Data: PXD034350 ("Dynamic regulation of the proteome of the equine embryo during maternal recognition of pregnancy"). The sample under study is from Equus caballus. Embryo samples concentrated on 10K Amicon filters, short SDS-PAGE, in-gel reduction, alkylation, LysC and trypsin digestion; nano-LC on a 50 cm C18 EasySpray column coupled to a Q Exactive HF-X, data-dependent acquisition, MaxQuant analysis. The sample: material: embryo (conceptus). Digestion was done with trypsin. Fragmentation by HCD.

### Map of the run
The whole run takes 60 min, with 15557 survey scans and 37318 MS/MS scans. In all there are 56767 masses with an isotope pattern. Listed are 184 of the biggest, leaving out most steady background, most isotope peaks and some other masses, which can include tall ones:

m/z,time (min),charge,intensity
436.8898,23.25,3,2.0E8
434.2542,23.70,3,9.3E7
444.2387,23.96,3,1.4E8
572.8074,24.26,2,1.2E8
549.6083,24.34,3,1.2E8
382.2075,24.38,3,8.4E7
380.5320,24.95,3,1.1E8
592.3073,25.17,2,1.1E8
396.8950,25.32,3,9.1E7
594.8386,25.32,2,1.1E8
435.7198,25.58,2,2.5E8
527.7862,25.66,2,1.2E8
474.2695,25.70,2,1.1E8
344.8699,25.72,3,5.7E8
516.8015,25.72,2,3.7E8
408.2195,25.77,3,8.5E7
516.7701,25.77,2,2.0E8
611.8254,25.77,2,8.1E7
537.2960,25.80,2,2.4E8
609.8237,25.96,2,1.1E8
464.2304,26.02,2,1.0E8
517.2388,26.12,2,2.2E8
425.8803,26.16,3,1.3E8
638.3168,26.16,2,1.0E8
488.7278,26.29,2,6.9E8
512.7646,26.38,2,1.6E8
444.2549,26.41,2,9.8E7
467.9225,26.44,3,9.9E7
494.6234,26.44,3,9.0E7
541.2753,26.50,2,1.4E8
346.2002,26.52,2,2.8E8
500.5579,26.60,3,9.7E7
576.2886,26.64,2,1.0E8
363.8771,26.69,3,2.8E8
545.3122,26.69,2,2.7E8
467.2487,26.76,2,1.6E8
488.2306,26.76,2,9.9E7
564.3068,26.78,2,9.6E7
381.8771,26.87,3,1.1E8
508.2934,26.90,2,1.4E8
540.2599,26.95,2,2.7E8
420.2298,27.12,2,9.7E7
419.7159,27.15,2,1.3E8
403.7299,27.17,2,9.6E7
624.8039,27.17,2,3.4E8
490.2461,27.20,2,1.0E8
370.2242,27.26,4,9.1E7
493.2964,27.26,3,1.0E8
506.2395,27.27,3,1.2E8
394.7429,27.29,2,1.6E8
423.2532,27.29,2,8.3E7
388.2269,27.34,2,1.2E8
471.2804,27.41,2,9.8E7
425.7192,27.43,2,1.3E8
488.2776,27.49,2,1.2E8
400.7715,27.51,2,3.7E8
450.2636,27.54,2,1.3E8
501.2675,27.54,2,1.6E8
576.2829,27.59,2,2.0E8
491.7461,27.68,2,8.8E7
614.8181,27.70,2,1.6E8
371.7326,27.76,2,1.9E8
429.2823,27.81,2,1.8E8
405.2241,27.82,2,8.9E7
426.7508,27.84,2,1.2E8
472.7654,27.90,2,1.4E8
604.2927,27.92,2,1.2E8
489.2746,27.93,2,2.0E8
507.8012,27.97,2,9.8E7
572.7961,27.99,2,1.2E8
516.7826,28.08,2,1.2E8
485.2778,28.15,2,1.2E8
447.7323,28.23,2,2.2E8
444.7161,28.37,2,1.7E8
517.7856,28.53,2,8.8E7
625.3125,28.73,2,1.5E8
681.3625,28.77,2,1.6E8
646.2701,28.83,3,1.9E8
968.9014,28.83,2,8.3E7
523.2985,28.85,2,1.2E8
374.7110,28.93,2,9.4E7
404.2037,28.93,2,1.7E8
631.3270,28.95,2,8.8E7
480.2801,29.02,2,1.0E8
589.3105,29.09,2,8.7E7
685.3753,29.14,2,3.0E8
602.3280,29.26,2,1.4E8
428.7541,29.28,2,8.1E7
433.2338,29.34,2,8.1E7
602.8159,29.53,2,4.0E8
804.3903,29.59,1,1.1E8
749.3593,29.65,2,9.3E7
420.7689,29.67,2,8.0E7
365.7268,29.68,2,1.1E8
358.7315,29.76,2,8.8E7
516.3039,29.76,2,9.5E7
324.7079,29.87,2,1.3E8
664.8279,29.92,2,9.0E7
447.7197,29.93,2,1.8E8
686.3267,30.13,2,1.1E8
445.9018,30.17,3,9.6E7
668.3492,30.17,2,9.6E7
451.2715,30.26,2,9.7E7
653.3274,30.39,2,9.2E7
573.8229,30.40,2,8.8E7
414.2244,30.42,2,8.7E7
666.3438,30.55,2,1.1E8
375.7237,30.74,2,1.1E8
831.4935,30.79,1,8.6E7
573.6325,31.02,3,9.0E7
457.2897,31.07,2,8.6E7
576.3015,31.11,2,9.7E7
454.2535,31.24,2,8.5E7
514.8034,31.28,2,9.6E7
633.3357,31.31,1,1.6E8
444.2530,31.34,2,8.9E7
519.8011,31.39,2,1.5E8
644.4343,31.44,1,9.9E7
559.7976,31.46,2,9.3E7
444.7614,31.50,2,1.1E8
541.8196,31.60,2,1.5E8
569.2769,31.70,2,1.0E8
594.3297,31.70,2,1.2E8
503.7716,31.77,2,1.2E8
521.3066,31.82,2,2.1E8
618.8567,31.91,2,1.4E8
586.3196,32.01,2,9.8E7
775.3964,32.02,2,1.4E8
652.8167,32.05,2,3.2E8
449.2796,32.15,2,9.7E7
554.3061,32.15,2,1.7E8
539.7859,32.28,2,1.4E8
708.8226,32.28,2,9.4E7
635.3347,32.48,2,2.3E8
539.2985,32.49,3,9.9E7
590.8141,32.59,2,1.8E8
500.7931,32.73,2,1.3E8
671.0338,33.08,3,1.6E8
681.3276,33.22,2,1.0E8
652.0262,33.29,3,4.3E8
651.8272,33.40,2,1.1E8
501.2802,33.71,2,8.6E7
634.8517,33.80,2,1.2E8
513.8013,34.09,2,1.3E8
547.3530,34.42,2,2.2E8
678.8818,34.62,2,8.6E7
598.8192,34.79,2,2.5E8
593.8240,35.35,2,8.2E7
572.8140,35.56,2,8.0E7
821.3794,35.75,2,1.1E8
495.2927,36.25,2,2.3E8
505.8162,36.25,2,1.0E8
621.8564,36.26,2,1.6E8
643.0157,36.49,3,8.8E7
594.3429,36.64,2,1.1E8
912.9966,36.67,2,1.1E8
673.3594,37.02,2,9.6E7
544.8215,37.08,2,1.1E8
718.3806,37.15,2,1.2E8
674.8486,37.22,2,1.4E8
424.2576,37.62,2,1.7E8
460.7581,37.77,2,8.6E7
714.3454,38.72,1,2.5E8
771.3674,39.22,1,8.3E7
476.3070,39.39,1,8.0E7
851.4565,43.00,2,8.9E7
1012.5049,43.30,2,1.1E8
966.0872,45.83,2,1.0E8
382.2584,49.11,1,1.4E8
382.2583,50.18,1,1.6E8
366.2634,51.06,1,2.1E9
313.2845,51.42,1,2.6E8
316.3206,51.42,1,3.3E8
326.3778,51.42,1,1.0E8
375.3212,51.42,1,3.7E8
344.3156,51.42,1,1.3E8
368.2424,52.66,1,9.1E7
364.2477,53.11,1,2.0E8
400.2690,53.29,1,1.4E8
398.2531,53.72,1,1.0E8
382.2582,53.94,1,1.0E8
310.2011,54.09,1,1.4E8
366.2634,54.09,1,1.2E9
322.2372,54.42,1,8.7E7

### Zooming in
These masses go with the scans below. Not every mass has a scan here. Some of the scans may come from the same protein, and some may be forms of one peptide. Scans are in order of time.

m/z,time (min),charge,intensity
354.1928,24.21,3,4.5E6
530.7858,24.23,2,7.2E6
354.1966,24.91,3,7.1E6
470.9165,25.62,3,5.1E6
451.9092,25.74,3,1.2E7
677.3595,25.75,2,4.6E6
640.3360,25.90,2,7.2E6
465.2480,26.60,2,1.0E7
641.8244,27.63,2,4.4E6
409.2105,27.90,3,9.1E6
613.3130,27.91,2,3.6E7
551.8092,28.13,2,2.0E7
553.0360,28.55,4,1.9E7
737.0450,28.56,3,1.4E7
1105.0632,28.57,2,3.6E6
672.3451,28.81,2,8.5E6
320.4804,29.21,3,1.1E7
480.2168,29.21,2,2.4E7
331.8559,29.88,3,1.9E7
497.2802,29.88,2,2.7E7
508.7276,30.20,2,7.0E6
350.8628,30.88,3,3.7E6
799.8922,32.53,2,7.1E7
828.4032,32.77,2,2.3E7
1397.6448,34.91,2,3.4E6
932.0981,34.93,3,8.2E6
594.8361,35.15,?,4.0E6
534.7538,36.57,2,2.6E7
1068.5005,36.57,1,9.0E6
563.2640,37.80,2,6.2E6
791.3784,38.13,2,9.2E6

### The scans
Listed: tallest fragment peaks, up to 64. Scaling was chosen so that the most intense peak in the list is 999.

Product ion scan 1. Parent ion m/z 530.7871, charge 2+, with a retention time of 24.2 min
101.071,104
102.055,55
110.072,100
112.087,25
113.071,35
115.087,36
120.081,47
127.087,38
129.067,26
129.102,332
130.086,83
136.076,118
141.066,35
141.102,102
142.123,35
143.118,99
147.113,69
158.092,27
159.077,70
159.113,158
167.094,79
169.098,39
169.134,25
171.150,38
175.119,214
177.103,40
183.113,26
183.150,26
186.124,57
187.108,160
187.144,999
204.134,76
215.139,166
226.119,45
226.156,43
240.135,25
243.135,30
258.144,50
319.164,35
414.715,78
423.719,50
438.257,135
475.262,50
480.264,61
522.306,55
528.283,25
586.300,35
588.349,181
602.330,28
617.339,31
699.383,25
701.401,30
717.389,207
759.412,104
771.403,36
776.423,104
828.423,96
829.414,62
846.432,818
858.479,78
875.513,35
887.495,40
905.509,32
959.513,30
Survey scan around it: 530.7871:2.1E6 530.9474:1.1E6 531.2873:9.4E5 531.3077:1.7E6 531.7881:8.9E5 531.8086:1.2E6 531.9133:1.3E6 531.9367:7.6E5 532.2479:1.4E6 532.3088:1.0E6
What it could be:
  TIEELRD(+57.02)K: 70%
  other: 30%
Marked peaks: 147.113 (y_1+), 319.164 (y_2+), 475.262 (y_3+), 588.349 (y_4+), 717.389 (y_5+), 846.432 (y_6+), 423.719 (y_6++), 959.513 (y_7+), 480.264 (y_7++), 215.139 (b_2+), 586.300 (b_5+), 129.102 (y_1-H2O+), 130.086 (y_1-NH3+), 699.383 (y_5-H2O+), 828.423 (y_6-H2O+), 829.414 (y_6-NH3+), 414.715 (y_6-H2O++), 187.144 (a_2+), 243.135 (internal-IE), 102.055 (imm. E), 112.087 (imm. R-NH3)

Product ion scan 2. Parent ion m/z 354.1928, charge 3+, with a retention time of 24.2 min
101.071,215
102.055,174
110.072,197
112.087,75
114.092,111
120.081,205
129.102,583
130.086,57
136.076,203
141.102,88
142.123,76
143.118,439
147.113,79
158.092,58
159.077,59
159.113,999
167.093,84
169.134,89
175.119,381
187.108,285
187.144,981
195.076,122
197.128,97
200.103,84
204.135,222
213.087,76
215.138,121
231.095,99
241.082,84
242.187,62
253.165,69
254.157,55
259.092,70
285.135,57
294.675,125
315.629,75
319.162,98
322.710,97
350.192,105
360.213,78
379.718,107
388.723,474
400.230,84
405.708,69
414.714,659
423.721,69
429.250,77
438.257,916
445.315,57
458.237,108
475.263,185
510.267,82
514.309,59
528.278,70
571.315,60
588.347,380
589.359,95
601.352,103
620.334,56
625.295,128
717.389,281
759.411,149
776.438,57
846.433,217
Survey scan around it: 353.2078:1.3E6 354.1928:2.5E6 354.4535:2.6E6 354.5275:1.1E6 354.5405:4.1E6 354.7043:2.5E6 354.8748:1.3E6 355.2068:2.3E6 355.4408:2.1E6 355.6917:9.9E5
What it could be:
  TIEELRD(+57.02)K: 70%
  TIEELRDK(+57.02): 5%
  other: 25%
The fragments leave the site open.
Marked peaks, assuming the first: 147.113 (y_1+), 319.162 (y_2+), 475.263 (y_3+), 588.347 (y_4+), 294.675 (y_4++), 717.389 (y_5+), 846.433 (y_6+), 423.721 (y_6++), 215.138 (b_2+), 129.102 (y_1-H2O+), 130.086 (y_1-NH3+), 458.237 (y_3-NH3+), 571.315 (y_4-NH3+), 350.192 (y_5-H2O++), 414.714 (y_6-H2O++), 197.128 (b_2-H2O+), 187.144 (a_2+), 528.278 (internal-EELR), 102.055 (imm. E), 112.087 (imm. R-NH3)

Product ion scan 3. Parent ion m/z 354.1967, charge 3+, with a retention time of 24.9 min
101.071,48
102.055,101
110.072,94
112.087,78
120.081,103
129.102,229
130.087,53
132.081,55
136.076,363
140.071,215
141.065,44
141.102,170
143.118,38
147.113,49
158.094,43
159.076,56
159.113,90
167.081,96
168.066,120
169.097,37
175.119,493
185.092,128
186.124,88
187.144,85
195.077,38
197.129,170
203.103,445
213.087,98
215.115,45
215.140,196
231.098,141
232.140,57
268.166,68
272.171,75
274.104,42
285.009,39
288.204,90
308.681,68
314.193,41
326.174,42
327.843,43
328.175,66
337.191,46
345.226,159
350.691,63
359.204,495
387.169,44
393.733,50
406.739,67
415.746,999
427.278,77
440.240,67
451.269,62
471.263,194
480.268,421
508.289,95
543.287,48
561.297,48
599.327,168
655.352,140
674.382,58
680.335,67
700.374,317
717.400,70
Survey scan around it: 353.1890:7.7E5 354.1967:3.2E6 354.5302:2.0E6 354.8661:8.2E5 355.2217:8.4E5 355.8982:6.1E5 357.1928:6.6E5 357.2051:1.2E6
What it could be:
  TEITD(+57.02)LRR: 75%
  other: 25%
Marked peaks: 175.119 (y_1+), 308.681 (y_4++), 717.400 (y_5+), 359.204 (y_5++), 415.746 (y_6++), 480.268 (y_7++), 231.098 (b_2+), 158.094 (y_1-NH3+), 314.193 (y_2-NH3+), 427.278 (y_3-NH3+), 599.327 (y_4-NH3+), 700.374 (y_5-NH3+), 350.691 (y_5-NH3++), 406.739 (y_6-H2O++), 471.263 (y_7-H2O++), 213.087 (b_2-H2O+), 326.174 (b_3-H2O+), 203.103 (a_2+), 187.144 (internal-IT-CO), 197.129 (internal-IT-H2O), 215.140 (internal-IT), 274.104 (internal-TD(+57.02)), 543.287 (internal-TD(+57.02)LR), 102.055 (imm. E), 112.087 (imm. R-NH3)

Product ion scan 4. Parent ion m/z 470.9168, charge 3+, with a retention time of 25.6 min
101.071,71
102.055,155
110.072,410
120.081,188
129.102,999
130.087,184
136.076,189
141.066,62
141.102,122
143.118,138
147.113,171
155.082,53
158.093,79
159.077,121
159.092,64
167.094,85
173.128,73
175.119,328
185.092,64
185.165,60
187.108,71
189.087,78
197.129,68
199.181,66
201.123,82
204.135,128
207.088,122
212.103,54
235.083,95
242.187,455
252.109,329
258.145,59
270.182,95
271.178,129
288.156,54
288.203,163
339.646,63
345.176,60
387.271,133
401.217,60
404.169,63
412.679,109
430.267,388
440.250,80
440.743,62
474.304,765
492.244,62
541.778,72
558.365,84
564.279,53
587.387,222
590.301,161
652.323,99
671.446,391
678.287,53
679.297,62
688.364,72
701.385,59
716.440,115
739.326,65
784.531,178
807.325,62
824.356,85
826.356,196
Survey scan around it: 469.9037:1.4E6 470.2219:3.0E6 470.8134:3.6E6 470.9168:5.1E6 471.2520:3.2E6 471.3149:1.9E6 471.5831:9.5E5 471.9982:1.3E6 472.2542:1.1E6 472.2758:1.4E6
What it could be:
  KNH(+57.02)EEEISVLR: 35%
  KNHE(+57.02)EEISVLR: 20%
  KNHEE(+57.02)EISVLR: 20%
  other: 25%
The fragments leave the site open.
Marked peaks, assuming the first: 175.119 (y_1+), 288.203 (y_2+), 387.271 (y_3+), 474.304 (y_4+), 587.387 (y_5+), 716.440 (y_6+), 824.356 (b_6+), 412.679 (b_6++), 158.093 (y_1-NH3+), 271.178 (y_2-NH3+), 678.287 (b_5-NH3+), 339.646 (b_5-NH3++), 807.325 (b_6-NH3+), 404.169 (b_6-NH3++), 102.055 (imm. E), 110.072 (imm. H)

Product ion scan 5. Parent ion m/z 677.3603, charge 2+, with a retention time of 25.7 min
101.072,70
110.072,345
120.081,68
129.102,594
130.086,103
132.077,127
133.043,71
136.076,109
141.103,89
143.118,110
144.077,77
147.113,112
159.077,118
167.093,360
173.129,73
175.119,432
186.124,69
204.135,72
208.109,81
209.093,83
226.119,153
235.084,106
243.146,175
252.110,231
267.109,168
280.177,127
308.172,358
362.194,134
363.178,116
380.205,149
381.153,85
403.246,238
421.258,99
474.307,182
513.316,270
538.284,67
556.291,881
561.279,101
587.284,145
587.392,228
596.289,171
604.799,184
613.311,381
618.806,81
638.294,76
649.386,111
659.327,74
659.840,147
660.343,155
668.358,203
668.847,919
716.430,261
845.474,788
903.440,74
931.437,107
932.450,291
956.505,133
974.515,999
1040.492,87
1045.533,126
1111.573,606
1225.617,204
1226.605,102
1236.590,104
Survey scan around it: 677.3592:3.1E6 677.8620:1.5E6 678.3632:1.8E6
What it could be:
  KNHEEEISVLR: 99%
Marked peaks: 175.119 (y_1+), 474.307 (y_4+), 587.392 (y_5+), 716.430 (y_6+), 845.474 (y_7+), 974.515 (y_8+), 1111.573 (y_9+), 556.291 (y_9++), 1225.617 (y_10+), 613.311 (y_10++), 243.146 (b_2+), 380.205 (b_3+), 638.294 (b_5+), 956.505 (y_8-H2O+), 604.799 (y_10-NH3++), 226.119 (b_2-NH3+), 362.194 (b_3-H2O+), 363.178 (b_3-NH3+), 668.358 (prec-H2O++), 668.847 (prec-NH3++), 252.110 (internal-NH), 267.109 (internal-HE), 381.153 (internal-NHE), 110.072 (imm. H)

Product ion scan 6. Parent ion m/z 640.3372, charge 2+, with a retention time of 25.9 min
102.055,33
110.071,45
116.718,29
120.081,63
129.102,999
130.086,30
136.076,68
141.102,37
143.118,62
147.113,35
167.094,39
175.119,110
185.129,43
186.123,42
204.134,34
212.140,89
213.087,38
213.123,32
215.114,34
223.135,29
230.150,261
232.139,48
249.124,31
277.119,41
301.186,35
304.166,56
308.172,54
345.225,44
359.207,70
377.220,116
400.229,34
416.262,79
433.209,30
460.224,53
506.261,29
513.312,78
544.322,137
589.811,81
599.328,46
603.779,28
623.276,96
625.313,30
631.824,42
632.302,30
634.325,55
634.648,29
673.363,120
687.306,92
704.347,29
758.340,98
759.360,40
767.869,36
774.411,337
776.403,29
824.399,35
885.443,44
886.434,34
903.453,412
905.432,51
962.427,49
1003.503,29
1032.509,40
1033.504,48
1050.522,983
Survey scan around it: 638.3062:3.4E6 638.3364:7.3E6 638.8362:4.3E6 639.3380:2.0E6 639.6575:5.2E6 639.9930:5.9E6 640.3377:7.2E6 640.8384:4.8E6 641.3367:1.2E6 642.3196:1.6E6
What it could be: none found

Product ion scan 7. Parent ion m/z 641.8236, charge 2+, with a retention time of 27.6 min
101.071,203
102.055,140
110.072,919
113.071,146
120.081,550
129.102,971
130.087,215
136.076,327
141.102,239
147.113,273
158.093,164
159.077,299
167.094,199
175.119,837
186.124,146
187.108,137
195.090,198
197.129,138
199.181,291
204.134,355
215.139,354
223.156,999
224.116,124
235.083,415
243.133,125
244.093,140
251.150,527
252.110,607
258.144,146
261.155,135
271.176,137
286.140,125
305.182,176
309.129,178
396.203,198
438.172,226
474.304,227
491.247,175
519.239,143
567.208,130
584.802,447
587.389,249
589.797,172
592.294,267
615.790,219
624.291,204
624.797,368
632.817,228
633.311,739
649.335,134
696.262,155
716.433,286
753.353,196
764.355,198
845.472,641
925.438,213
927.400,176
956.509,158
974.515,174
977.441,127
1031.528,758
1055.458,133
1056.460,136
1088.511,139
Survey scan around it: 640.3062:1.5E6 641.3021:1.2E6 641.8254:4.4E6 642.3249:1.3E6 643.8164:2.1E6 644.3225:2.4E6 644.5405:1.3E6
Against scan 5, the neutral mass is about 71.07 Da lighter. Recurring here: scan 5's y_1+, y_4+, y_5+, y_6+ and y_7+. Shifted by that mass: scan 5's b_5+ to 567.208 (b_4+ here).
What it could be:
  NHE(+57.02)EEISVLR: 70%
  other: 30%
Marked peaks: 175.119 (y_1+), 474.304 (y_4+), 587.389 (y_5+), 716.433 (y_6+), 845.472 (y_7+), 1031.528 (y_8+), 584.802 (y_9++), 252.110 (b_2+), 438.172 (b_3+), 567.208 (b_4+), 696.262 (b_5+), 158.093 (y_1-NH3+), 271.176 (y_2-NH3+), 235.083 (b_2-NH3+), 977.441 (b_8-H2O+), 224.116 (a_2+), 632.817 (prec-H2O++), 633.311 (prec-NH3++), 102.055 (imm. E), 110.072 (imm. H)

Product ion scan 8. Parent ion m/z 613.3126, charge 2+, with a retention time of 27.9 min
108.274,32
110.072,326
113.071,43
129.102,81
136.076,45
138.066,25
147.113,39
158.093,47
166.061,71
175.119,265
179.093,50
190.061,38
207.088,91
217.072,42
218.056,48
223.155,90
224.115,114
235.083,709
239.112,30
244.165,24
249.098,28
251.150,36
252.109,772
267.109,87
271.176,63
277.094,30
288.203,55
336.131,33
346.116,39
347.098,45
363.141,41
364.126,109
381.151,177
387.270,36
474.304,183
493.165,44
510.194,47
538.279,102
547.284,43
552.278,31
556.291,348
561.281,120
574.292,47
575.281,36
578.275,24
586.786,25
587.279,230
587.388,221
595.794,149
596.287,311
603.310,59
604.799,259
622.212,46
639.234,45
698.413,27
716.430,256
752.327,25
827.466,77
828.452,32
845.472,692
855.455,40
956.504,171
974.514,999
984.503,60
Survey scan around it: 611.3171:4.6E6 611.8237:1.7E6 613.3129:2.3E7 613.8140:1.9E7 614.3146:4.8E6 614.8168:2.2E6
Relative to scan 5, this peptide measures about 128.10 Da lighter. The peaks in common include that scan's y_1+, y_4+, y_5+, y_6+, y_7+, y_8+ and y_9++. Moved by the same mass: that scan's b_3+ to 252.109 (b_2+ here), b_5+ to 510.194 (b_4+ here).
What it could be:
  NHEEEISVLR: 99%
Marked peaks: 175.119 (y_1+), 288.203 (y_2+), 387.270 (y_3+), 474.304 (y_4+), 587.388 (y_5+), 716.430 (y_6+), 845.472 (y_7+), 974.514 (y_8+), 556.291 (y_9++), 252.109 (b_2+), 381.151 (b_3+), 510.194 (b_4+), 639.234 (b_5+), 752.327 (b_6+), 158.093 (y_1-NH3+), 271.176 (y_2-NH3+), 698.413 (y_6-H2O+), 827.466 (y_7-H2O+), 828.452 (y_7-NH3+), 956.504 (y_8-H2O+), 547.284 (y_9-H2O++), 235.083 (b_2-NH3+), 363.141 (b_3-H2O+), 364.126 (b_3-NH3+), 493.165 (b_4-NH3+), 622.212 (b_5-NH3+), 224.115 (a_2+), 604.799 (prec-NH3++), 239.112 (internal-HE-CO), 249.098 (internal-HE-H2O), 267.109 (internal-HE), 110.072 (imm. H)

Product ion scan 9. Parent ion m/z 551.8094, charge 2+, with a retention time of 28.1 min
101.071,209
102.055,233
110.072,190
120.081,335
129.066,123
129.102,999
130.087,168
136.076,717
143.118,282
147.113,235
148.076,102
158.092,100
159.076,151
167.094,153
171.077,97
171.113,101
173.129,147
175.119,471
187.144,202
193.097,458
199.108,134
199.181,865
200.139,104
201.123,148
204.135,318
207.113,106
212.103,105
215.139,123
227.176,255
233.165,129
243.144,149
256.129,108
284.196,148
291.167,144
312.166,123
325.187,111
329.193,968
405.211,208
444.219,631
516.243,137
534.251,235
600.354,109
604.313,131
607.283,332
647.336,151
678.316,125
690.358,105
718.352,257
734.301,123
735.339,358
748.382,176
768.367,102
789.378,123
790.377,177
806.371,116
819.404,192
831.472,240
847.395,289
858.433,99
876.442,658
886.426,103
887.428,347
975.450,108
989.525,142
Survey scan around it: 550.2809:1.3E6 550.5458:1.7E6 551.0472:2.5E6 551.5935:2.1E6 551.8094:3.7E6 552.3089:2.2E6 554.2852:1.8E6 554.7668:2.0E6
What it could be: no confident match

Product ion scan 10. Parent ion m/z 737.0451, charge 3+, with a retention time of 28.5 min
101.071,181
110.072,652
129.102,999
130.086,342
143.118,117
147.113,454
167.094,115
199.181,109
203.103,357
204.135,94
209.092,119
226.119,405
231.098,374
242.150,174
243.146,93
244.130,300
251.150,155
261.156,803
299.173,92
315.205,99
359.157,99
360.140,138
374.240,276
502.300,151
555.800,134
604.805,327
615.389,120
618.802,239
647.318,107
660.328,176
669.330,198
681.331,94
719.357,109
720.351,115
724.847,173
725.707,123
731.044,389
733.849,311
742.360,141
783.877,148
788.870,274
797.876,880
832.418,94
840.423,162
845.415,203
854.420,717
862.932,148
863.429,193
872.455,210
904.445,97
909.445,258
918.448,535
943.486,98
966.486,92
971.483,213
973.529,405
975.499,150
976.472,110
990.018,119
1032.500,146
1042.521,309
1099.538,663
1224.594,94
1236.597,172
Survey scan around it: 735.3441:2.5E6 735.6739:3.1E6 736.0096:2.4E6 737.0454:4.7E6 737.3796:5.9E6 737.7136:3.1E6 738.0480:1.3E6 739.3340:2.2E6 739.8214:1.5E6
What it could be:
  TEELNREVAGHTEQLQINK: 99%
Marked peaks: 147.113 (y_1+), 261.156 (y_2+), 374.240 (y_3+), 502.300 (y_4+), 615.389 (y_5+), 973.529 (y_8+), 555.800 (y_9++), 990.018 (y_17++), 231.098 (b_2+), 360.140 (b_3+), 971.483 (b_8+), 1042.521 (b_9+), 1099.538 (b_10+), 1236.597 (b_11+), 618.802 (b_11++), 669.330 (b_12++), 733.849 (b_13++), 797.876 (b_14++), 854.420 (b_15++), 918.448 (b_16++), 129.102 (y_1-H2O+), 130.086 (y_1-NH3+), 243.146 (y_2-H2O+), 244.130 (y_2-NH3+), 660.328 (b_12-H2O++), 724.847 (b_13-H2O++), 788.870 (b_14-H2O++), 845.415 (b_15-H2O++), 909.445 (b_16-H2O++), 966.486 (b_17-NH3++), 203.103 (a_2+), 943.486 (a_8+), 731.044 (prec-H2O+++), 242.150 (internal-QL), 359.157 (internal-TEQ), 101.071 (imm. Q), 110.072 (imm. H)

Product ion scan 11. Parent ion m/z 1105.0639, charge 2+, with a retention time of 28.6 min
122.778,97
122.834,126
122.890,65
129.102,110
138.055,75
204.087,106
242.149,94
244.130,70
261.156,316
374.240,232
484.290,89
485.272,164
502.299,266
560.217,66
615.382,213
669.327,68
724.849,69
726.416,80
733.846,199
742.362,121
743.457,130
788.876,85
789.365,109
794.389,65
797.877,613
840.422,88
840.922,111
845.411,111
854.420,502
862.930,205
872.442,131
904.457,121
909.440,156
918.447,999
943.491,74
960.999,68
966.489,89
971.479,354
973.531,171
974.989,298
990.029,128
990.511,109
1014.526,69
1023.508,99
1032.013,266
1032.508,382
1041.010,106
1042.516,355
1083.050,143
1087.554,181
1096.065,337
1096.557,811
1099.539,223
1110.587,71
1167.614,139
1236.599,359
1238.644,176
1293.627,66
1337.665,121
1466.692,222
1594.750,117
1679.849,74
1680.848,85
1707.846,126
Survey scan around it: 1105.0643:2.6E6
The same neutral mass as scan 10, at another charge and at about the same time. Recurring here: scan 10's b_15++, b_16++, y_2+, y_3+, y_4+, y_5+, y_8+ and y_17++.
What it could be:
  TEELNREVAGHTEQLQINK: 99%
Marked peaks: 261.156 (y_2+), 374.240 (y_3+), 502.299 (y_4+), 615.382 (y_5+), 973.531 (y_8+), 1110.587 (y_9+), 1167.614 (y_10+), 1238.644 (y_11+), 990.029 (y_17++), 971.479 (b_8+), 1042.516 (b_9+), 1099.539 (b_10+), 1236.599 (b_11+), 669.327 (b_12++), 1466.692 (b_13+), 733.846 (b_13++), 1594.750 (b_14+), 797.877 (b_14++), 1707.846 (b_15+), 854.420 (b_15++), 918.447 (b_16++), 974.989 (b_17++), 1032.013 (b_18++), 129.102 (y_1-H2O+), 244.130 (y_2-NH3+), 484.290 (y_4-H2O+), 485.272 (y_4-NH3+), 726.416 (y_6-NH3+), 724.849 (b_13-H2O++), 788.876 (b_14-H2O++), 789.365 (b_14-NH3++), 845.411 (b_15-H2O++), 909.440 (b_16-H2O++), 1023.508 (b_18-NH3++), 943.491 (a_8+), 1014.526 (a_9+), 1096.065 (prec-H2O++), 1096.557 (prec-NH3++), 242.149 (internal-QL), 1032.508 (b_18++ isotope)

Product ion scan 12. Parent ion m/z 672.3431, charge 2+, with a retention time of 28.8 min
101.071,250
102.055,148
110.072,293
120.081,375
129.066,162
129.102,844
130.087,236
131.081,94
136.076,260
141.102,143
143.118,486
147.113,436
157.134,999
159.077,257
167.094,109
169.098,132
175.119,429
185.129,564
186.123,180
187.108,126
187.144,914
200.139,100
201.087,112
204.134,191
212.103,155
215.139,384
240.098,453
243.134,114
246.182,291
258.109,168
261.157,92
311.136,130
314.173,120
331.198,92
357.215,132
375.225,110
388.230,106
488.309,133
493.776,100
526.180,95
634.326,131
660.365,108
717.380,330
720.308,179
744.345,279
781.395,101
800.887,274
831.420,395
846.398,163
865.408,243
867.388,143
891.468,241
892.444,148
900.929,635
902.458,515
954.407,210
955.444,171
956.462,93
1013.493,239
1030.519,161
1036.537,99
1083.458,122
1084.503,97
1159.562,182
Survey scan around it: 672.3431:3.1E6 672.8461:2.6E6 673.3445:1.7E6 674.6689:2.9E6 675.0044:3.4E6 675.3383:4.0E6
What it could be:
  ALEQANGD(+57.02)LEVK: 90%
Marked peaks: 147.113 (y_1+), 246.182 (y_2+), 375.225 (y_3+), 488.309 (y_4+), 660.365 (y_5+), 717.380 (y_6+), 831.420 (y_7+), 902.458 (y_8+), 1030.519 (y_9+), 1159.562 (y_10+), 185.129 (b_2+), 314.173 (b_3+), 129.102 (y_1-H2O+), 130.087 (y_1-NH3+), 357.215 (y_3-H2O+), 1013.493 (y_9-NH3+), 157.134 (a_2+), 101.071 (imm. Q), 102.055 (imm. E)

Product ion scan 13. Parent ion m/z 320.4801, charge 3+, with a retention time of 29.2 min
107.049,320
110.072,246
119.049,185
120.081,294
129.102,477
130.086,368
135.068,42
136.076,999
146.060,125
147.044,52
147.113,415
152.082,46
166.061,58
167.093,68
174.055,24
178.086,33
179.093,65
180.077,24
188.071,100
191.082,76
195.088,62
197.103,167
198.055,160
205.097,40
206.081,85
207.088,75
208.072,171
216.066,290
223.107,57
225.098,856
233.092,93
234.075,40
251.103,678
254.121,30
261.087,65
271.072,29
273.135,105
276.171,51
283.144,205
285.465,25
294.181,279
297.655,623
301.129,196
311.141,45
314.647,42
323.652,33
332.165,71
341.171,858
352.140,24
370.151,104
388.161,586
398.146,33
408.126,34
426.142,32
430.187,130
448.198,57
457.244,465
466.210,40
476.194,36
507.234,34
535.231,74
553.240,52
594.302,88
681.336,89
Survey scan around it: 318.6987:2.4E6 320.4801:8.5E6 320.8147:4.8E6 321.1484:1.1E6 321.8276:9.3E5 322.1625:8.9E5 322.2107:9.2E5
What it could be:
  DYSHYFK: 99%
Marked peaks: 147.113 (y_1+), 294.181 (y_2+), 457.244 (y_3+), 594.302 (y_4+), 297.655 (y_4++), 681.336 (y_5+), 341.171 (y_5++), 129.102 (y_1-H2O+), 130.086 (y_1-NH3+), 276.171 (y_2-H2O+), 332.165 (y_5-H2O++), 261.087 (b_2-H2O+), 251.103 (a_2+), 197.103 (internal-SH-CO), 207.088 (internal-SH-H2O), 225.098 (internal-SH), 273.135 (internal-HY-CO), 283.144 (internal-YF-CO), 301.129 (internal-HY), 311.141 (internal-YF), 370.151 (internal-YSH-H2O), 388.161 (internal-YSH), 448.198 (internal-HYF), 535.231 (internal-SHYF), 110.072 (imm. H), 120.081 (imm. F), 136.076 (imm. Y)

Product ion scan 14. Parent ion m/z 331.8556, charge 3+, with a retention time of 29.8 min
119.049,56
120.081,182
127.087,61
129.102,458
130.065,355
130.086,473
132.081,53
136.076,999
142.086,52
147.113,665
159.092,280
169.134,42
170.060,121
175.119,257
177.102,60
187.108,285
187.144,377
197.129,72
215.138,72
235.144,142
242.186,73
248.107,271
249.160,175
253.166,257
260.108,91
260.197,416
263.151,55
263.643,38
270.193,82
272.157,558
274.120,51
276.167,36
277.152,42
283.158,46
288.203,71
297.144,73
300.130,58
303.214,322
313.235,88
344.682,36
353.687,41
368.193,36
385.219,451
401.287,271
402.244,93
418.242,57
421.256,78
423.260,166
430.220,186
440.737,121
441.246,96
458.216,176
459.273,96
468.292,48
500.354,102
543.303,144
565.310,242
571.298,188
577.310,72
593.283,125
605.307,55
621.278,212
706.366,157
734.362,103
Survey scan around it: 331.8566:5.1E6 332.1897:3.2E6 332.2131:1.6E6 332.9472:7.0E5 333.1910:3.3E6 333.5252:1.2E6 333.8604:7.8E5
What it could be:
  IRDWYLK: 99%
Marked peaks: 147.113 (y_1+), 260.197 (y_2+), 423.260 (y_3+), 440.737 (y_6++), 270.193 (b_2+), 385.219 (b_3+), 571.298 (b_4+), 734.362 (b_5+), 129.102 (y_1-H2O+), 130.086 (y_1-NH3+), 242.186 (y_2-H2O+), 253.166 (b_2-NH3+), 127.087 (b_2-NH3++), 368.193 (b_3-NH3+), 543.303 (a_4+), 706.366 (a_5+), 249.160 (internal-YL-CO), 277.152 (internal-YL), 458.216 (internal-RDW), 621.278 (internal-RDWY), 136.076 (imm. Y), 159.092 (imm. W)

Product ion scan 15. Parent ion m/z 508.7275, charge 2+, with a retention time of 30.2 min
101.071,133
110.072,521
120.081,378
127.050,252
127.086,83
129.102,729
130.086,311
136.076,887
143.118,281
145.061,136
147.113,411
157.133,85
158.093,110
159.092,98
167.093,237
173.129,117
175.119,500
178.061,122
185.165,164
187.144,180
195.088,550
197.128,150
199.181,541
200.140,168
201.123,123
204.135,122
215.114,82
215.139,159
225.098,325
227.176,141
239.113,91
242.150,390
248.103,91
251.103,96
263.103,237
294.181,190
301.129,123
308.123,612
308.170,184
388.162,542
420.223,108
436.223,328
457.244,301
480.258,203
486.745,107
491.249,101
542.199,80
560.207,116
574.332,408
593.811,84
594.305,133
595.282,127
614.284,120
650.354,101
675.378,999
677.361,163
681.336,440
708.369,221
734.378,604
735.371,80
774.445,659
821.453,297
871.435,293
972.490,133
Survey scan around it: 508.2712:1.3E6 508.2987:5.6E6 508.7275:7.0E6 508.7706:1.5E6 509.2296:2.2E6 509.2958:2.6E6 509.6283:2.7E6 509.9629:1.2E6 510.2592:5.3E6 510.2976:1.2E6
What it could be:
  D(+57.02)YSHYFK: 45%
  (+57.02)-DYSHYFK: 25%
  other: 30%
The fragments leave the site open.
Marked peaks, assuming the first: 147.113 (y_1+), 294.181 (y_2+), 457.244 (y_3+), 594.305 (y_4+), 681.336 (y_5+), 560.207 (b_4+), 129.102 (y_1-H2O+), 130.086 (y_1-NH3+), 542.199 (b_4-H2O+), 145.061 (a_1+), 308.123 (a_2+), 388.162 (internal-YSH), 110.072 (imm. H), 120.081 (imm. F), 136.076 (imm. Y)

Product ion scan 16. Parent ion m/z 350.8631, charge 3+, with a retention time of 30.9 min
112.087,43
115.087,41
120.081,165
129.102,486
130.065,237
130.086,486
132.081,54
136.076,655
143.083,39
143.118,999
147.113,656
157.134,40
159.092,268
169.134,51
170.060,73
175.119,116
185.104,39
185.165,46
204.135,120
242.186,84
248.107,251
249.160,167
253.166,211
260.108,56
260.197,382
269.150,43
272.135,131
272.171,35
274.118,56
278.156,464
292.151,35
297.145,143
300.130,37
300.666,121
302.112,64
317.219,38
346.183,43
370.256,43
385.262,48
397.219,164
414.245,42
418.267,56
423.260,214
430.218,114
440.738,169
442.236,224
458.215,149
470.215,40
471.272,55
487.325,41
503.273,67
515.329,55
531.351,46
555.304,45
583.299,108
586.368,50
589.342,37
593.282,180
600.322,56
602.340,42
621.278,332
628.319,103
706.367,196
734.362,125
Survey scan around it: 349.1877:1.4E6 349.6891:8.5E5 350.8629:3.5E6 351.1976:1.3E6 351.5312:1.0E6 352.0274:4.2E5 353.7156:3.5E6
Against scan 14, the neutral mass is about 57.02 Da heavier. The peaks in common include scan 14's y_1+, y_2+, y_3+ and y_6++. Moved by the same mass: that scan's b_3+ to 442.236, b_4+ to 628.319.
What it could be:
  (+57.02)-IRDWYLK: 60%
  IRD(+57.02)WYLK: 25%
  other: 15%
The fragments leave the site open.
Marked peaks, assuming the first: 147.113 (y_1+), 260.197 (y_2+), 423.260 (y_3+), 440.738 (y_6++), 442.236 (b_3+), 628.319 (b_4+), 129.102 (y_1-H2O+), 130.086 (y_1-NH3+), 242.186 (y_2-H2O+), 143.118 (a_1+), 414.245 (a_3+), 600.322 (a_4+), 272.135 (internal-RD), 274.118 (internal-DW-CO), 302.112 (internal-DW), 458.215 (internal-RDW), 621.278 (internal-RDWY), 112.087 (imm. R-NH3), 136.076 (imm. Y), 159.092 (imm. W)

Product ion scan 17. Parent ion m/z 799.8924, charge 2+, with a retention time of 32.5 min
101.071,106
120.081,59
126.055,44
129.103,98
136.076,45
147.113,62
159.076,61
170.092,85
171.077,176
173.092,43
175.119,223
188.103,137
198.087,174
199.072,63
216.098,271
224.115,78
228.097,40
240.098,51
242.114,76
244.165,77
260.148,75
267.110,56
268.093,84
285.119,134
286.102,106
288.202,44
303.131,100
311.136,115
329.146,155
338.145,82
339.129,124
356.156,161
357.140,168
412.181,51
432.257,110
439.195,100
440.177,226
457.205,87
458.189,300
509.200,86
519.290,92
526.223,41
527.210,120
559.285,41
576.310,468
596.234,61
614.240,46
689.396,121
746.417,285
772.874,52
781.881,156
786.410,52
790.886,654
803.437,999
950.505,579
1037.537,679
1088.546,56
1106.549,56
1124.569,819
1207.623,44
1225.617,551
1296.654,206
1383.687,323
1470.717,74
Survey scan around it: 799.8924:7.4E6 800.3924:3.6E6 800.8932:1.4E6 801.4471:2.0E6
What it could be:
  QSSATSSFGGLGSGSLR: 99%
Marked peaks: 175.119 (y_1+), 288.202 (y_2+), 432.257 (y_4+), 519.290 (y_5+), 576.310 (y_6+), 689.396 (y_7+), 746.417 (y_8+), 803.437 (y_9+), 950.505 (y_10+), 1037.537 (y_11+), 1124.569 (y_12+), 1225.617 (y_13+), 1296.654 (y_14+), 1383.687 (y_15+), 1470.717 (y_16+), 216.098 (b_2+), 303.131 (b_3+), 559.285 (y_6-NH3+), 786.410 (y_9-NH3+), 1106.549 (y_12-H2O+), 198.087 (b_2-H2O+), 199.072 (b_2-NH3+), 285.119 (b_3-H2O+), 286.102 (b_3-NH3+), 356.156 (b_4-H2O+), 357.140 (b_4-NH3+), 457.205 (b_5-H2O+), 458.189 (b_5-NH3+), 101.071 (a_1+), 188.103 (a_2+), 790.886 (prec-H2O++), 159.076 (internal-SA), 173.092 (internal-AT), 120.081 (imm. F)

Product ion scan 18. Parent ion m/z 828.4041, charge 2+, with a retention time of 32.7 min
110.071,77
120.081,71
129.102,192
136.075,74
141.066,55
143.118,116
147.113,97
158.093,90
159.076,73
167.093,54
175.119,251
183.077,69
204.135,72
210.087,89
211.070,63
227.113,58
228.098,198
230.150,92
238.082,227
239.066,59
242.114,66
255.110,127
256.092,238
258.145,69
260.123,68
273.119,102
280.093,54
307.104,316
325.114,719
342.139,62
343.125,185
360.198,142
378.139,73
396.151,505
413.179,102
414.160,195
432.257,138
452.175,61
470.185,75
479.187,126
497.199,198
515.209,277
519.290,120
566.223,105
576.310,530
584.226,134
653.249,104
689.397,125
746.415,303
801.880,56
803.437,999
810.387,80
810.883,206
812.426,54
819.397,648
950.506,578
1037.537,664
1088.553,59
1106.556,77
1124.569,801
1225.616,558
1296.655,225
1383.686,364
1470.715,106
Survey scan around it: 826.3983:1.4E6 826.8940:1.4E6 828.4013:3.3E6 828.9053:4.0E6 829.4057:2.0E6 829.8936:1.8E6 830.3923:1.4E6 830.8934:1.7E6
What it could be:
  (+57.02)-QSSATSSFGGLGSGSLR: 45%
  other: 55%
Marked peaks: 175.119 (y_1+), 432.257 (y_4+), 519.290 (y_5+), 576.310 (y_6+), 689.397 (y_7+), 746.415 (y_8+), 803.437 (y_9+), 950.506 (y_10+), 1037.537 (y_11+), 1124.569 (y_12+), 1225.616 (y_13+), 1296.655 (y_14+), 1383.686 (y_15+), 1470.715 (y_16+), 273.119 (b_2+), 1106.556 (y_12-H2O+), 255.110 (b_2-H2O+), 256.092 (b_2-NH3+), 342.139 (b_3-H2O+), 343.125 (b_3-NH3+), 413.179 (b_4-H2O+), 414.160 (b_4-NH3+), 515.209 (b_5-NH3+), 158.093 (a_1+), 819.397 (prec-H2O++), 141.066 (internal-SA-H2O), 159.076 (internal-SA), 242.114 (internal-SAT-H2O), 258.145 (internal-LGS), 260.123 (internal-SAT), 120.081 (imm. F)

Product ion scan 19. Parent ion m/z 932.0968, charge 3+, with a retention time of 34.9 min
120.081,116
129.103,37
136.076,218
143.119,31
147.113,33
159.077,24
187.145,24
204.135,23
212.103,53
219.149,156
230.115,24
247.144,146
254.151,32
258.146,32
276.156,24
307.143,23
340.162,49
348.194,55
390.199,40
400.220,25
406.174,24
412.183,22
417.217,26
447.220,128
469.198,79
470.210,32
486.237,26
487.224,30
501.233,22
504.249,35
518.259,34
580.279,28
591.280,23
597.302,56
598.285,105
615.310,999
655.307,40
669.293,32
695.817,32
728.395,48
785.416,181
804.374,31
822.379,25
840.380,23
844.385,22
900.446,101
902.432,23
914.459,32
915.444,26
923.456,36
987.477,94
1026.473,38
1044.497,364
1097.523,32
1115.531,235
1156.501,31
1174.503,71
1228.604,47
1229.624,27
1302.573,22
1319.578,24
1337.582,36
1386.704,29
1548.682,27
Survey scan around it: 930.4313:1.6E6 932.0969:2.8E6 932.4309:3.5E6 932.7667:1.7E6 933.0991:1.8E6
What it could be:
  FVTSSSSGSYGGGYAGTLAGSDGLPAGNEK: 99%
Marked peaks: 147.113 (y_1+), 276.156 (y_2+), 390.199 (y_3+), 447.220 (y_4+), 518.259 (y_5+), 615.310 (y_6+), 728.395 (y_7+), 785.416 (y_8+), 900.446 (y_9+), 987.477 (y_10+), 1044.497 (y_11+), 1115.531 (y_12+), 1386.704 (y_15+), 247.144 (b_2+), 348.194 (b_3+), 840.380 (b_9+), 1174.503 (b_13+), 1337.582 (b_14+), 129.103 (y_1-H2O+), 258.146 (y_2-H2O+), 501.233 (y_5-NH3+), 597.302 (y_6-H2O+), 598.285 (y_6-NH3+), 1097.523 (y_12-H2O+), 417.217 (b_4-H2O+), 504.249 (b_5-H2O+), 591.280 (b_6-H2O+), 1156.501 (b_13-H2O+), 1548.682 (b_17-H2O+), 219.149 (a_2+), 159.077 (internal-GT), 212.103 (internal-AGT-H2O), 230.115 (internal-AGT), 340.162 (internal-PAGN), 120.081 (imm. F), 136.076 (imm. Y)

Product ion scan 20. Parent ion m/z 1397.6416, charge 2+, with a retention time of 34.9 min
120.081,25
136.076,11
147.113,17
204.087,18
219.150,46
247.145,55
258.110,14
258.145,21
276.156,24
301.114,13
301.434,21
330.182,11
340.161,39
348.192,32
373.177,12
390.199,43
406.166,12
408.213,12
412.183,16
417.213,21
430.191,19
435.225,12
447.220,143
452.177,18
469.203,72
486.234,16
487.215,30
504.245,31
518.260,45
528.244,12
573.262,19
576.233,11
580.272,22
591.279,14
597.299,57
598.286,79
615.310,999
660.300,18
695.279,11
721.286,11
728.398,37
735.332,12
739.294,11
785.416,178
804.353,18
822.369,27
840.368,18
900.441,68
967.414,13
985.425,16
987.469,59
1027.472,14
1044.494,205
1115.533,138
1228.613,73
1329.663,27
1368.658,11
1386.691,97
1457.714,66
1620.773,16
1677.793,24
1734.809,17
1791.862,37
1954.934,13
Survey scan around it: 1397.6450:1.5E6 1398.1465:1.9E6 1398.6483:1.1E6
Same neutral mass as scan 19, at another charge and at about the same time. Recurring here: scan 19's y_6+, y_7+, y_8+, y_9+, y_10+, y_11+, y_12+ and y_15+.
What it could be:
  FVTSSSSGSYGGGYAGTLAGSDGLPAGNEK: 99%
Marked peaks: 147.113 (y_1+), 276.156 (y_2+), 390.199 (y_3+), 447.220 (y_4+), 518.260 (y_5+), 615.310 (y_6+), 728.398 (y_7+), 785.416 (y_8+), 900.441 (y_9+), 987.469 (y_10+), 1044.494 (y_11+), 1115.533 (y_12+), 1228.613 (y_13+), 1329.663 (y_14+), 1386.691 (y_15+), 1457.714 (y_16+), 1620.773 (y_17+), 1677.793 (y_18+), 1734.809 (y_19+), 1791.862 (y_20+), 1954.934 (y_21+), 247.145 (b_2+), 348.192 (b_3+), 435.225 (b_4+), 840.368 (b_9+), 258.145 (y_2-H2O+), 373.177 (y_3-NH3+), 430.191 (y_4-NH3+), 597.299 (y_6-H2O+), 598.286 (y_6-NH3+), 1027.472 (y_11-NH3+), 1368.658 (y_15-H2O+), 330.182 (b_3-H2O+), 417.213 (b_4-H2O+), 504.245 (b_5-H2O+), 591.279 (b_6-H2O+), 735.332 (b_8-H2O+), 822.369 (b_9-H2O+), 985.425 (b_10-H2O+), 219.150 (a_2+), 301.114 (internal-GNE), 340.161 (internal-PAGN), 469.203 (internal-PAGNE), 120.081 (imm. F), 136.076 (imm. Y)

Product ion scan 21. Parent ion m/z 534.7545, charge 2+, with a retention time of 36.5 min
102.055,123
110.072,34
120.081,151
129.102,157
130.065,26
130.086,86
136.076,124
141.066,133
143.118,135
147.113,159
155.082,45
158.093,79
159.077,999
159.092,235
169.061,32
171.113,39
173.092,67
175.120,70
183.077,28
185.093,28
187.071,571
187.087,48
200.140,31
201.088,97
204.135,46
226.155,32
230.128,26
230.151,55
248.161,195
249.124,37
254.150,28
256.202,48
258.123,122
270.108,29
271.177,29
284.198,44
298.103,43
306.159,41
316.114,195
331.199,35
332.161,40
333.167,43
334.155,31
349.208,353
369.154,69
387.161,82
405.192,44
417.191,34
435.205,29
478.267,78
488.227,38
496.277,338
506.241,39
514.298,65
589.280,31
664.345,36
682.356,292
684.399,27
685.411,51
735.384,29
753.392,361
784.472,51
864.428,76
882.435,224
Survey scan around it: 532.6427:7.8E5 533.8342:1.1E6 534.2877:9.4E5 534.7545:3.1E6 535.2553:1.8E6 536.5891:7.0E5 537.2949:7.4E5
What it could be:
  DAEAWFTTK: 99%
Marked peaks: 147.113 (y_1+), 248.161 (y_2+), 349.208 (y_3+), 496.277 (y_4+), 682.356 (y_5+), 753.392 (y_6+), 882.435 (y_7+), 187.071 (b_2+), 316.114 (b_3+), 129.102 (y_1-H2O+), 130.086 (y_1-NH3+), 230.151 (y_2-H2O+), 331.199 (y_3-H2O+), 478.267 (y_4-H2O+), 664.345 (y_5-H2O+), 333.167 (y_5-NH3++), 735.384 (y_6-H2O+), 864.428 (y_7-H2O+), 169.061 (b_2-H2O+), 298.103 (b_3-H2O+), 159.077 (a_2+), 173.092 (internal-AE-CO), 183.077 (internal-AE-H2O), 201.088 (internal-AE), 230.128 (internal-AW-CO), 249.124 (internal-FT), 258.123 (internal-AW), 306.159 (internal-WF-CO), 334.155 (internal-WF), 405.192 (internal-AWF), 417.191 (internal-WFT-H2O), 435.205 (internal-WFT), 506.241 (internal-AWFT), 102.055 (imm. E), 120.081 (imm. F), 159.092 (imm. W)

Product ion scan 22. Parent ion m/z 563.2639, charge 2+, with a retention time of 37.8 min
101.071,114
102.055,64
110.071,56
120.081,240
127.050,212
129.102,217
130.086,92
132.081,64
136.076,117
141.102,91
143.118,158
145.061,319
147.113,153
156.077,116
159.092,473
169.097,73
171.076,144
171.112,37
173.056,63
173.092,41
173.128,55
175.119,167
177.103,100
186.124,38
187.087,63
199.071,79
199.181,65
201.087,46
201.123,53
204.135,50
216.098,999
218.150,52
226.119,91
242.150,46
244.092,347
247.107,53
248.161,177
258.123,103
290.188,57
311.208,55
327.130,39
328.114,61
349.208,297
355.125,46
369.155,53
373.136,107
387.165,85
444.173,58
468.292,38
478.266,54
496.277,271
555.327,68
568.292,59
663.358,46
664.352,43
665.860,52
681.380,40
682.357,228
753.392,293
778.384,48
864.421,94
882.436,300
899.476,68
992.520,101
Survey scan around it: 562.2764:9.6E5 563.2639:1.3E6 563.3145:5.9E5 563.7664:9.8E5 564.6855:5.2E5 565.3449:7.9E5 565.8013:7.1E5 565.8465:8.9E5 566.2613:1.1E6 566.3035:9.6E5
Compared with scan 21, this peptide measures about 57.02 Da heavier. The peaks in common include that scan's y_1+, y_2+, y_3+, y_4+, y_5+, y_6+ and y_7+. Shifted by that mass: scan 21's b_2+ to 244.092, b_3+ to 373.136.
What it could be:
  (+57.02)-DAEAWFTTK: 70%
  D(+57.02)AEAWFTTK: 20%
The fragments leave the site open.
Marked peaks, assuming the first: 147.113 (y_1+), 248.161 (y_2+), 349.208 (y_3+), 496.277 (y_4+), 682.357 (y_5+), 753.392 (y_6+), 882.436 (y_7+), 173.056 (b_1+), 244.092 (b_2+), 373.136 (b_3+), 444.173 (b_4+), 129.102 (y_1-H2O+), 130.086 (y_1-NH3+), 478.266 (y_4-H2O+), 664.352 (y_5-H2O+), 864.421 (y_7-H2O+), 355.125 (b_3-H2O+), 145.061 (a_1+), 216.098 (a_2+), 173.092 (internal-AE-CO), 201.087 (internal-AE), 258.123 (internal-AW), 369.155 (internal-EAW-H2O), 387.165 (internal-EAW), 102.055 (imm. E), 120.081 (imm. F), 159.092 (imm. W)

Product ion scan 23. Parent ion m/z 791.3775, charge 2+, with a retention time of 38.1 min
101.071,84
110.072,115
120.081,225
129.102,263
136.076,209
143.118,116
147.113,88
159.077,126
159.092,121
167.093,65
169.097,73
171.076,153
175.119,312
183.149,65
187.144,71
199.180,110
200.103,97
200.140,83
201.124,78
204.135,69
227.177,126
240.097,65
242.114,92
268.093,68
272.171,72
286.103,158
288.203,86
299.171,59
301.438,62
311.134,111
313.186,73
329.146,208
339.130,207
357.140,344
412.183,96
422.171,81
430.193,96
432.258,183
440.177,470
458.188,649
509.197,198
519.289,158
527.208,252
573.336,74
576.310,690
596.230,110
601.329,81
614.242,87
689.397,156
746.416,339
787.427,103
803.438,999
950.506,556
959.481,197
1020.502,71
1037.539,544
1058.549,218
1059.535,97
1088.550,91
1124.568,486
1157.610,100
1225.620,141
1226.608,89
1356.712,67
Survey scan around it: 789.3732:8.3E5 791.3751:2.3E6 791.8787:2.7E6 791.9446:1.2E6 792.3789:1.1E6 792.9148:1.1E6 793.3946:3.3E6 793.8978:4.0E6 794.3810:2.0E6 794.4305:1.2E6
Against scan 17, the neutral mass is about 17.03 Da lighter. The peaks in common include that scan's y_6+, y_7+, y_8+, y_9+, y_10+, y_11+, y_12+ and y_13+. Shifted by that mass: scan 17's b_3+ to 286.103.
What it could be:
  (-17.03)-QSSATSSFGGLGSGSLR: 99%
Marked peaks: 175.119 (y_1+), 288.203 (y_2+), 432.258 (y_4+), 519.289 (y_5+), 576.310 (y_6+), 689.397 (y_7+), 746.416 (y_8+), 803.438 (y_9+), 950.506 (y_10+), 1037.539 (y_11+), 1124.568 (y_12+), 1225.620 (y_13+), 286.103 (b_3+), 357.140 (b_4+), 458.188 (b_5+), 268.093 (b_3-H2O+), 339.130 (b_4-H2O+), 440.177 (b_5-H2O+), 527.208 (b_6-H2O+), 614.242 (b_7-H2O+), 171.076 (a_2+), 329.146 (a_4+), 430.193 (a_5+), 159.077 (internal-SA), 201.124 (internal-SL), 101.071 (imm. Q), 120.081 (imm. F)

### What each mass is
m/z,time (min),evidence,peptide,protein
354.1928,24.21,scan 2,TIEELRD(+57.02)K (uncertain),"Keratin, type I cytoskeletal 19 (A0A3Q2L5E0) (or a close relative), if the peptide is right"
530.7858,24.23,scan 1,TIEELRD(+57.02)K (uncertain),"Keratin, type I cytoskeletal 19 (A0A3Q2L5E0) (or a close relative), if the peptide is right"
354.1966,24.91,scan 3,TEITD(+57.02)LRR (uncertain),"Keratin, type I cytoskeletal 19 (A0A3Q2L5E0) (or a close relative), if the peptide is right"
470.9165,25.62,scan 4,KNH(+57.02)EEEISVLR (only a guess),"Keratin, type I cytoskeletal 19 (A0A3Q2L5E0) (or a close relative), if the peptide is right"
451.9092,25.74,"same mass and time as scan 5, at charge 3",KNHEEEISVLR,"Keratin, type I cytoskeletal 19 (A0A3Q2L5E0) (or a close relative)"
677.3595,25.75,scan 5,KNHEEEISVLR,"Keratin, type I cytoskeletal 19 (A0A3Q2L5E0) (or a close relative)"
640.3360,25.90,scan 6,not assigned,-
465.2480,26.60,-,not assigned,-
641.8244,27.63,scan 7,NHE(+57.02)EEISVLR (uncertain),"Keratin, type I cytoskeletal 19 (A0A3Q2L5E0) (or a close relative), if the peptide is right"
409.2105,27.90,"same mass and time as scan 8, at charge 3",NHEEEISVLR,"Keratin, type I cytoskeletal 19 (A0A3Q2L5E0) (or a close relative)"
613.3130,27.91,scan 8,NHEEEISVLR,"Keratin, type I cytoskeletal 19 (A0A3Q2L5E0) (or a close relative)"
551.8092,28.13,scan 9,not assigned,-
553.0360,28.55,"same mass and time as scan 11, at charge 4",TEELNREVAGHTEQLQINK,"Keratin, type I cytoskeletal 19 (A0A3Q2L5E0) (or a close relative)"
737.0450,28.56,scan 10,TEELNREVAGHTEQLQINK,"Keratin, type I cytoskeletal 19 (A0A3Q2L5E0) (or a close relative)"
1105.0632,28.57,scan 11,TEELNREVAGHTEQLQINK,"Keratin, type I cytoskeletal 19 (A0A3Q2L5E0) (or a close relative)"
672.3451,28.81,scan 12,ALEQANGD(+57.02)LEVK,"Keratin, type I cytoskeletal 19 (A0A3Q2L5E0) (or a close relative)"
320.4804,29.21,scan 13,DYSHYFK,"Keratin, type I cytoskeletal 19 (A0A3Q2L5E0) (or a close relative)"
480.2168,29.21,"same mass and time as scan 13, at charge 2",DYSHYFK,"Keratin, type I cytoskeletal 19 (A0A3Q2L5E0) (or a close relative)"
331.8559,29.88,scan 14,IRDWYLK,"Keratin, type I cytoskeletal 19 (A0A3Q2L5E0) (or a close relative)"
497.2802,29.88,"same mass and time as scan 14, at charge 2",IRDWYLK,"Keratin, type I cytoskeletal 19 (A0A3Q2L5E0) (or a close relative)"
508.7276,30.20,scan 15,D(+57.02)YSHYFK (only a guess),"Keratin, type I cytoskeletal 19 (A0A3Q2L5E0) (or a close relative), if the peptide is right"
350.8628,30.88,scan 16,(+57.02)-IRDWYLK (site uncertain),"Keratin, type I cytoskeletal 19 (A0A3Q2L5E0) (or a close relative)"
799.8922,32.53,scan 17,QSSATSSFGGLGSGSLR,"Keratin, type I cytoskeletal 19 (A0A3Q2L5E0) (or a close relative)"
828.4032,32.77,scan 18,(+57.02)-QSSATSSFGGLGSGSLR (only a guess),"Keratin, type I cytoskeletal 19 (A0A3Q2L5E0) (or a close relative), if the peptide is right"
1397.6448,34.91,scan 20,FVTSSSSGSYGGGYAGTLAGSDGLPAGNEK,"Keratin, type I cytoskeletal 19 (A0A3Q2L5E0) (or a close relative)"
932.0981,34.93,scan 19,FVTSSSSGSYGGGYAGTLAGSDGLPAGNEK,"Keratin, type I cytoskeletal 19 (A0A3Q2L5E0) (or a close relative)"
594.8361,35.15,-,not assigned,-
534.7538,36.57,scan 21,DAEAWFTTK,"Keratin, type I cytoskeletal 19 (A0A3Q2L5E0) (or a close relative)"
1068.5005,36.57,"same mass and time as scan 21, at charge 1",DAEAWFTTK,"Keratin, type I cytoskeletal 19 (A0A3Q2L5E0) (or a close relative)"
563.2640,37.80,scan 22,(+57.02)-DAEAWFTTK (site uncertain),"Keratin, type I cytoskeletal 19 (A0A3Q2L5E0) (or a close relative)"
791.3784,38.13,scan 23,(-17.03)-QSSATSSFGGLGSGSLR,"Keratin, type I cytoskeletal 19 (A0A3Q2L5E0) (or a close relative)"

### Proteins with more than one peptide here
- Scans 5, 8, 10, 11, 12, 13, 14, 16, 17, 19, 20, 21, 22 and 23: 9 peptides of Keratin, type I cytoskeletal 19 (A0A3Q2L5E0). These scans cover residues 8-24, 52-81, 100-118, 126-132, 216-226 and 266-293 of its 400 residues. Scans 1, 2, 3, 4, 7, 15 and 18 may belong here too.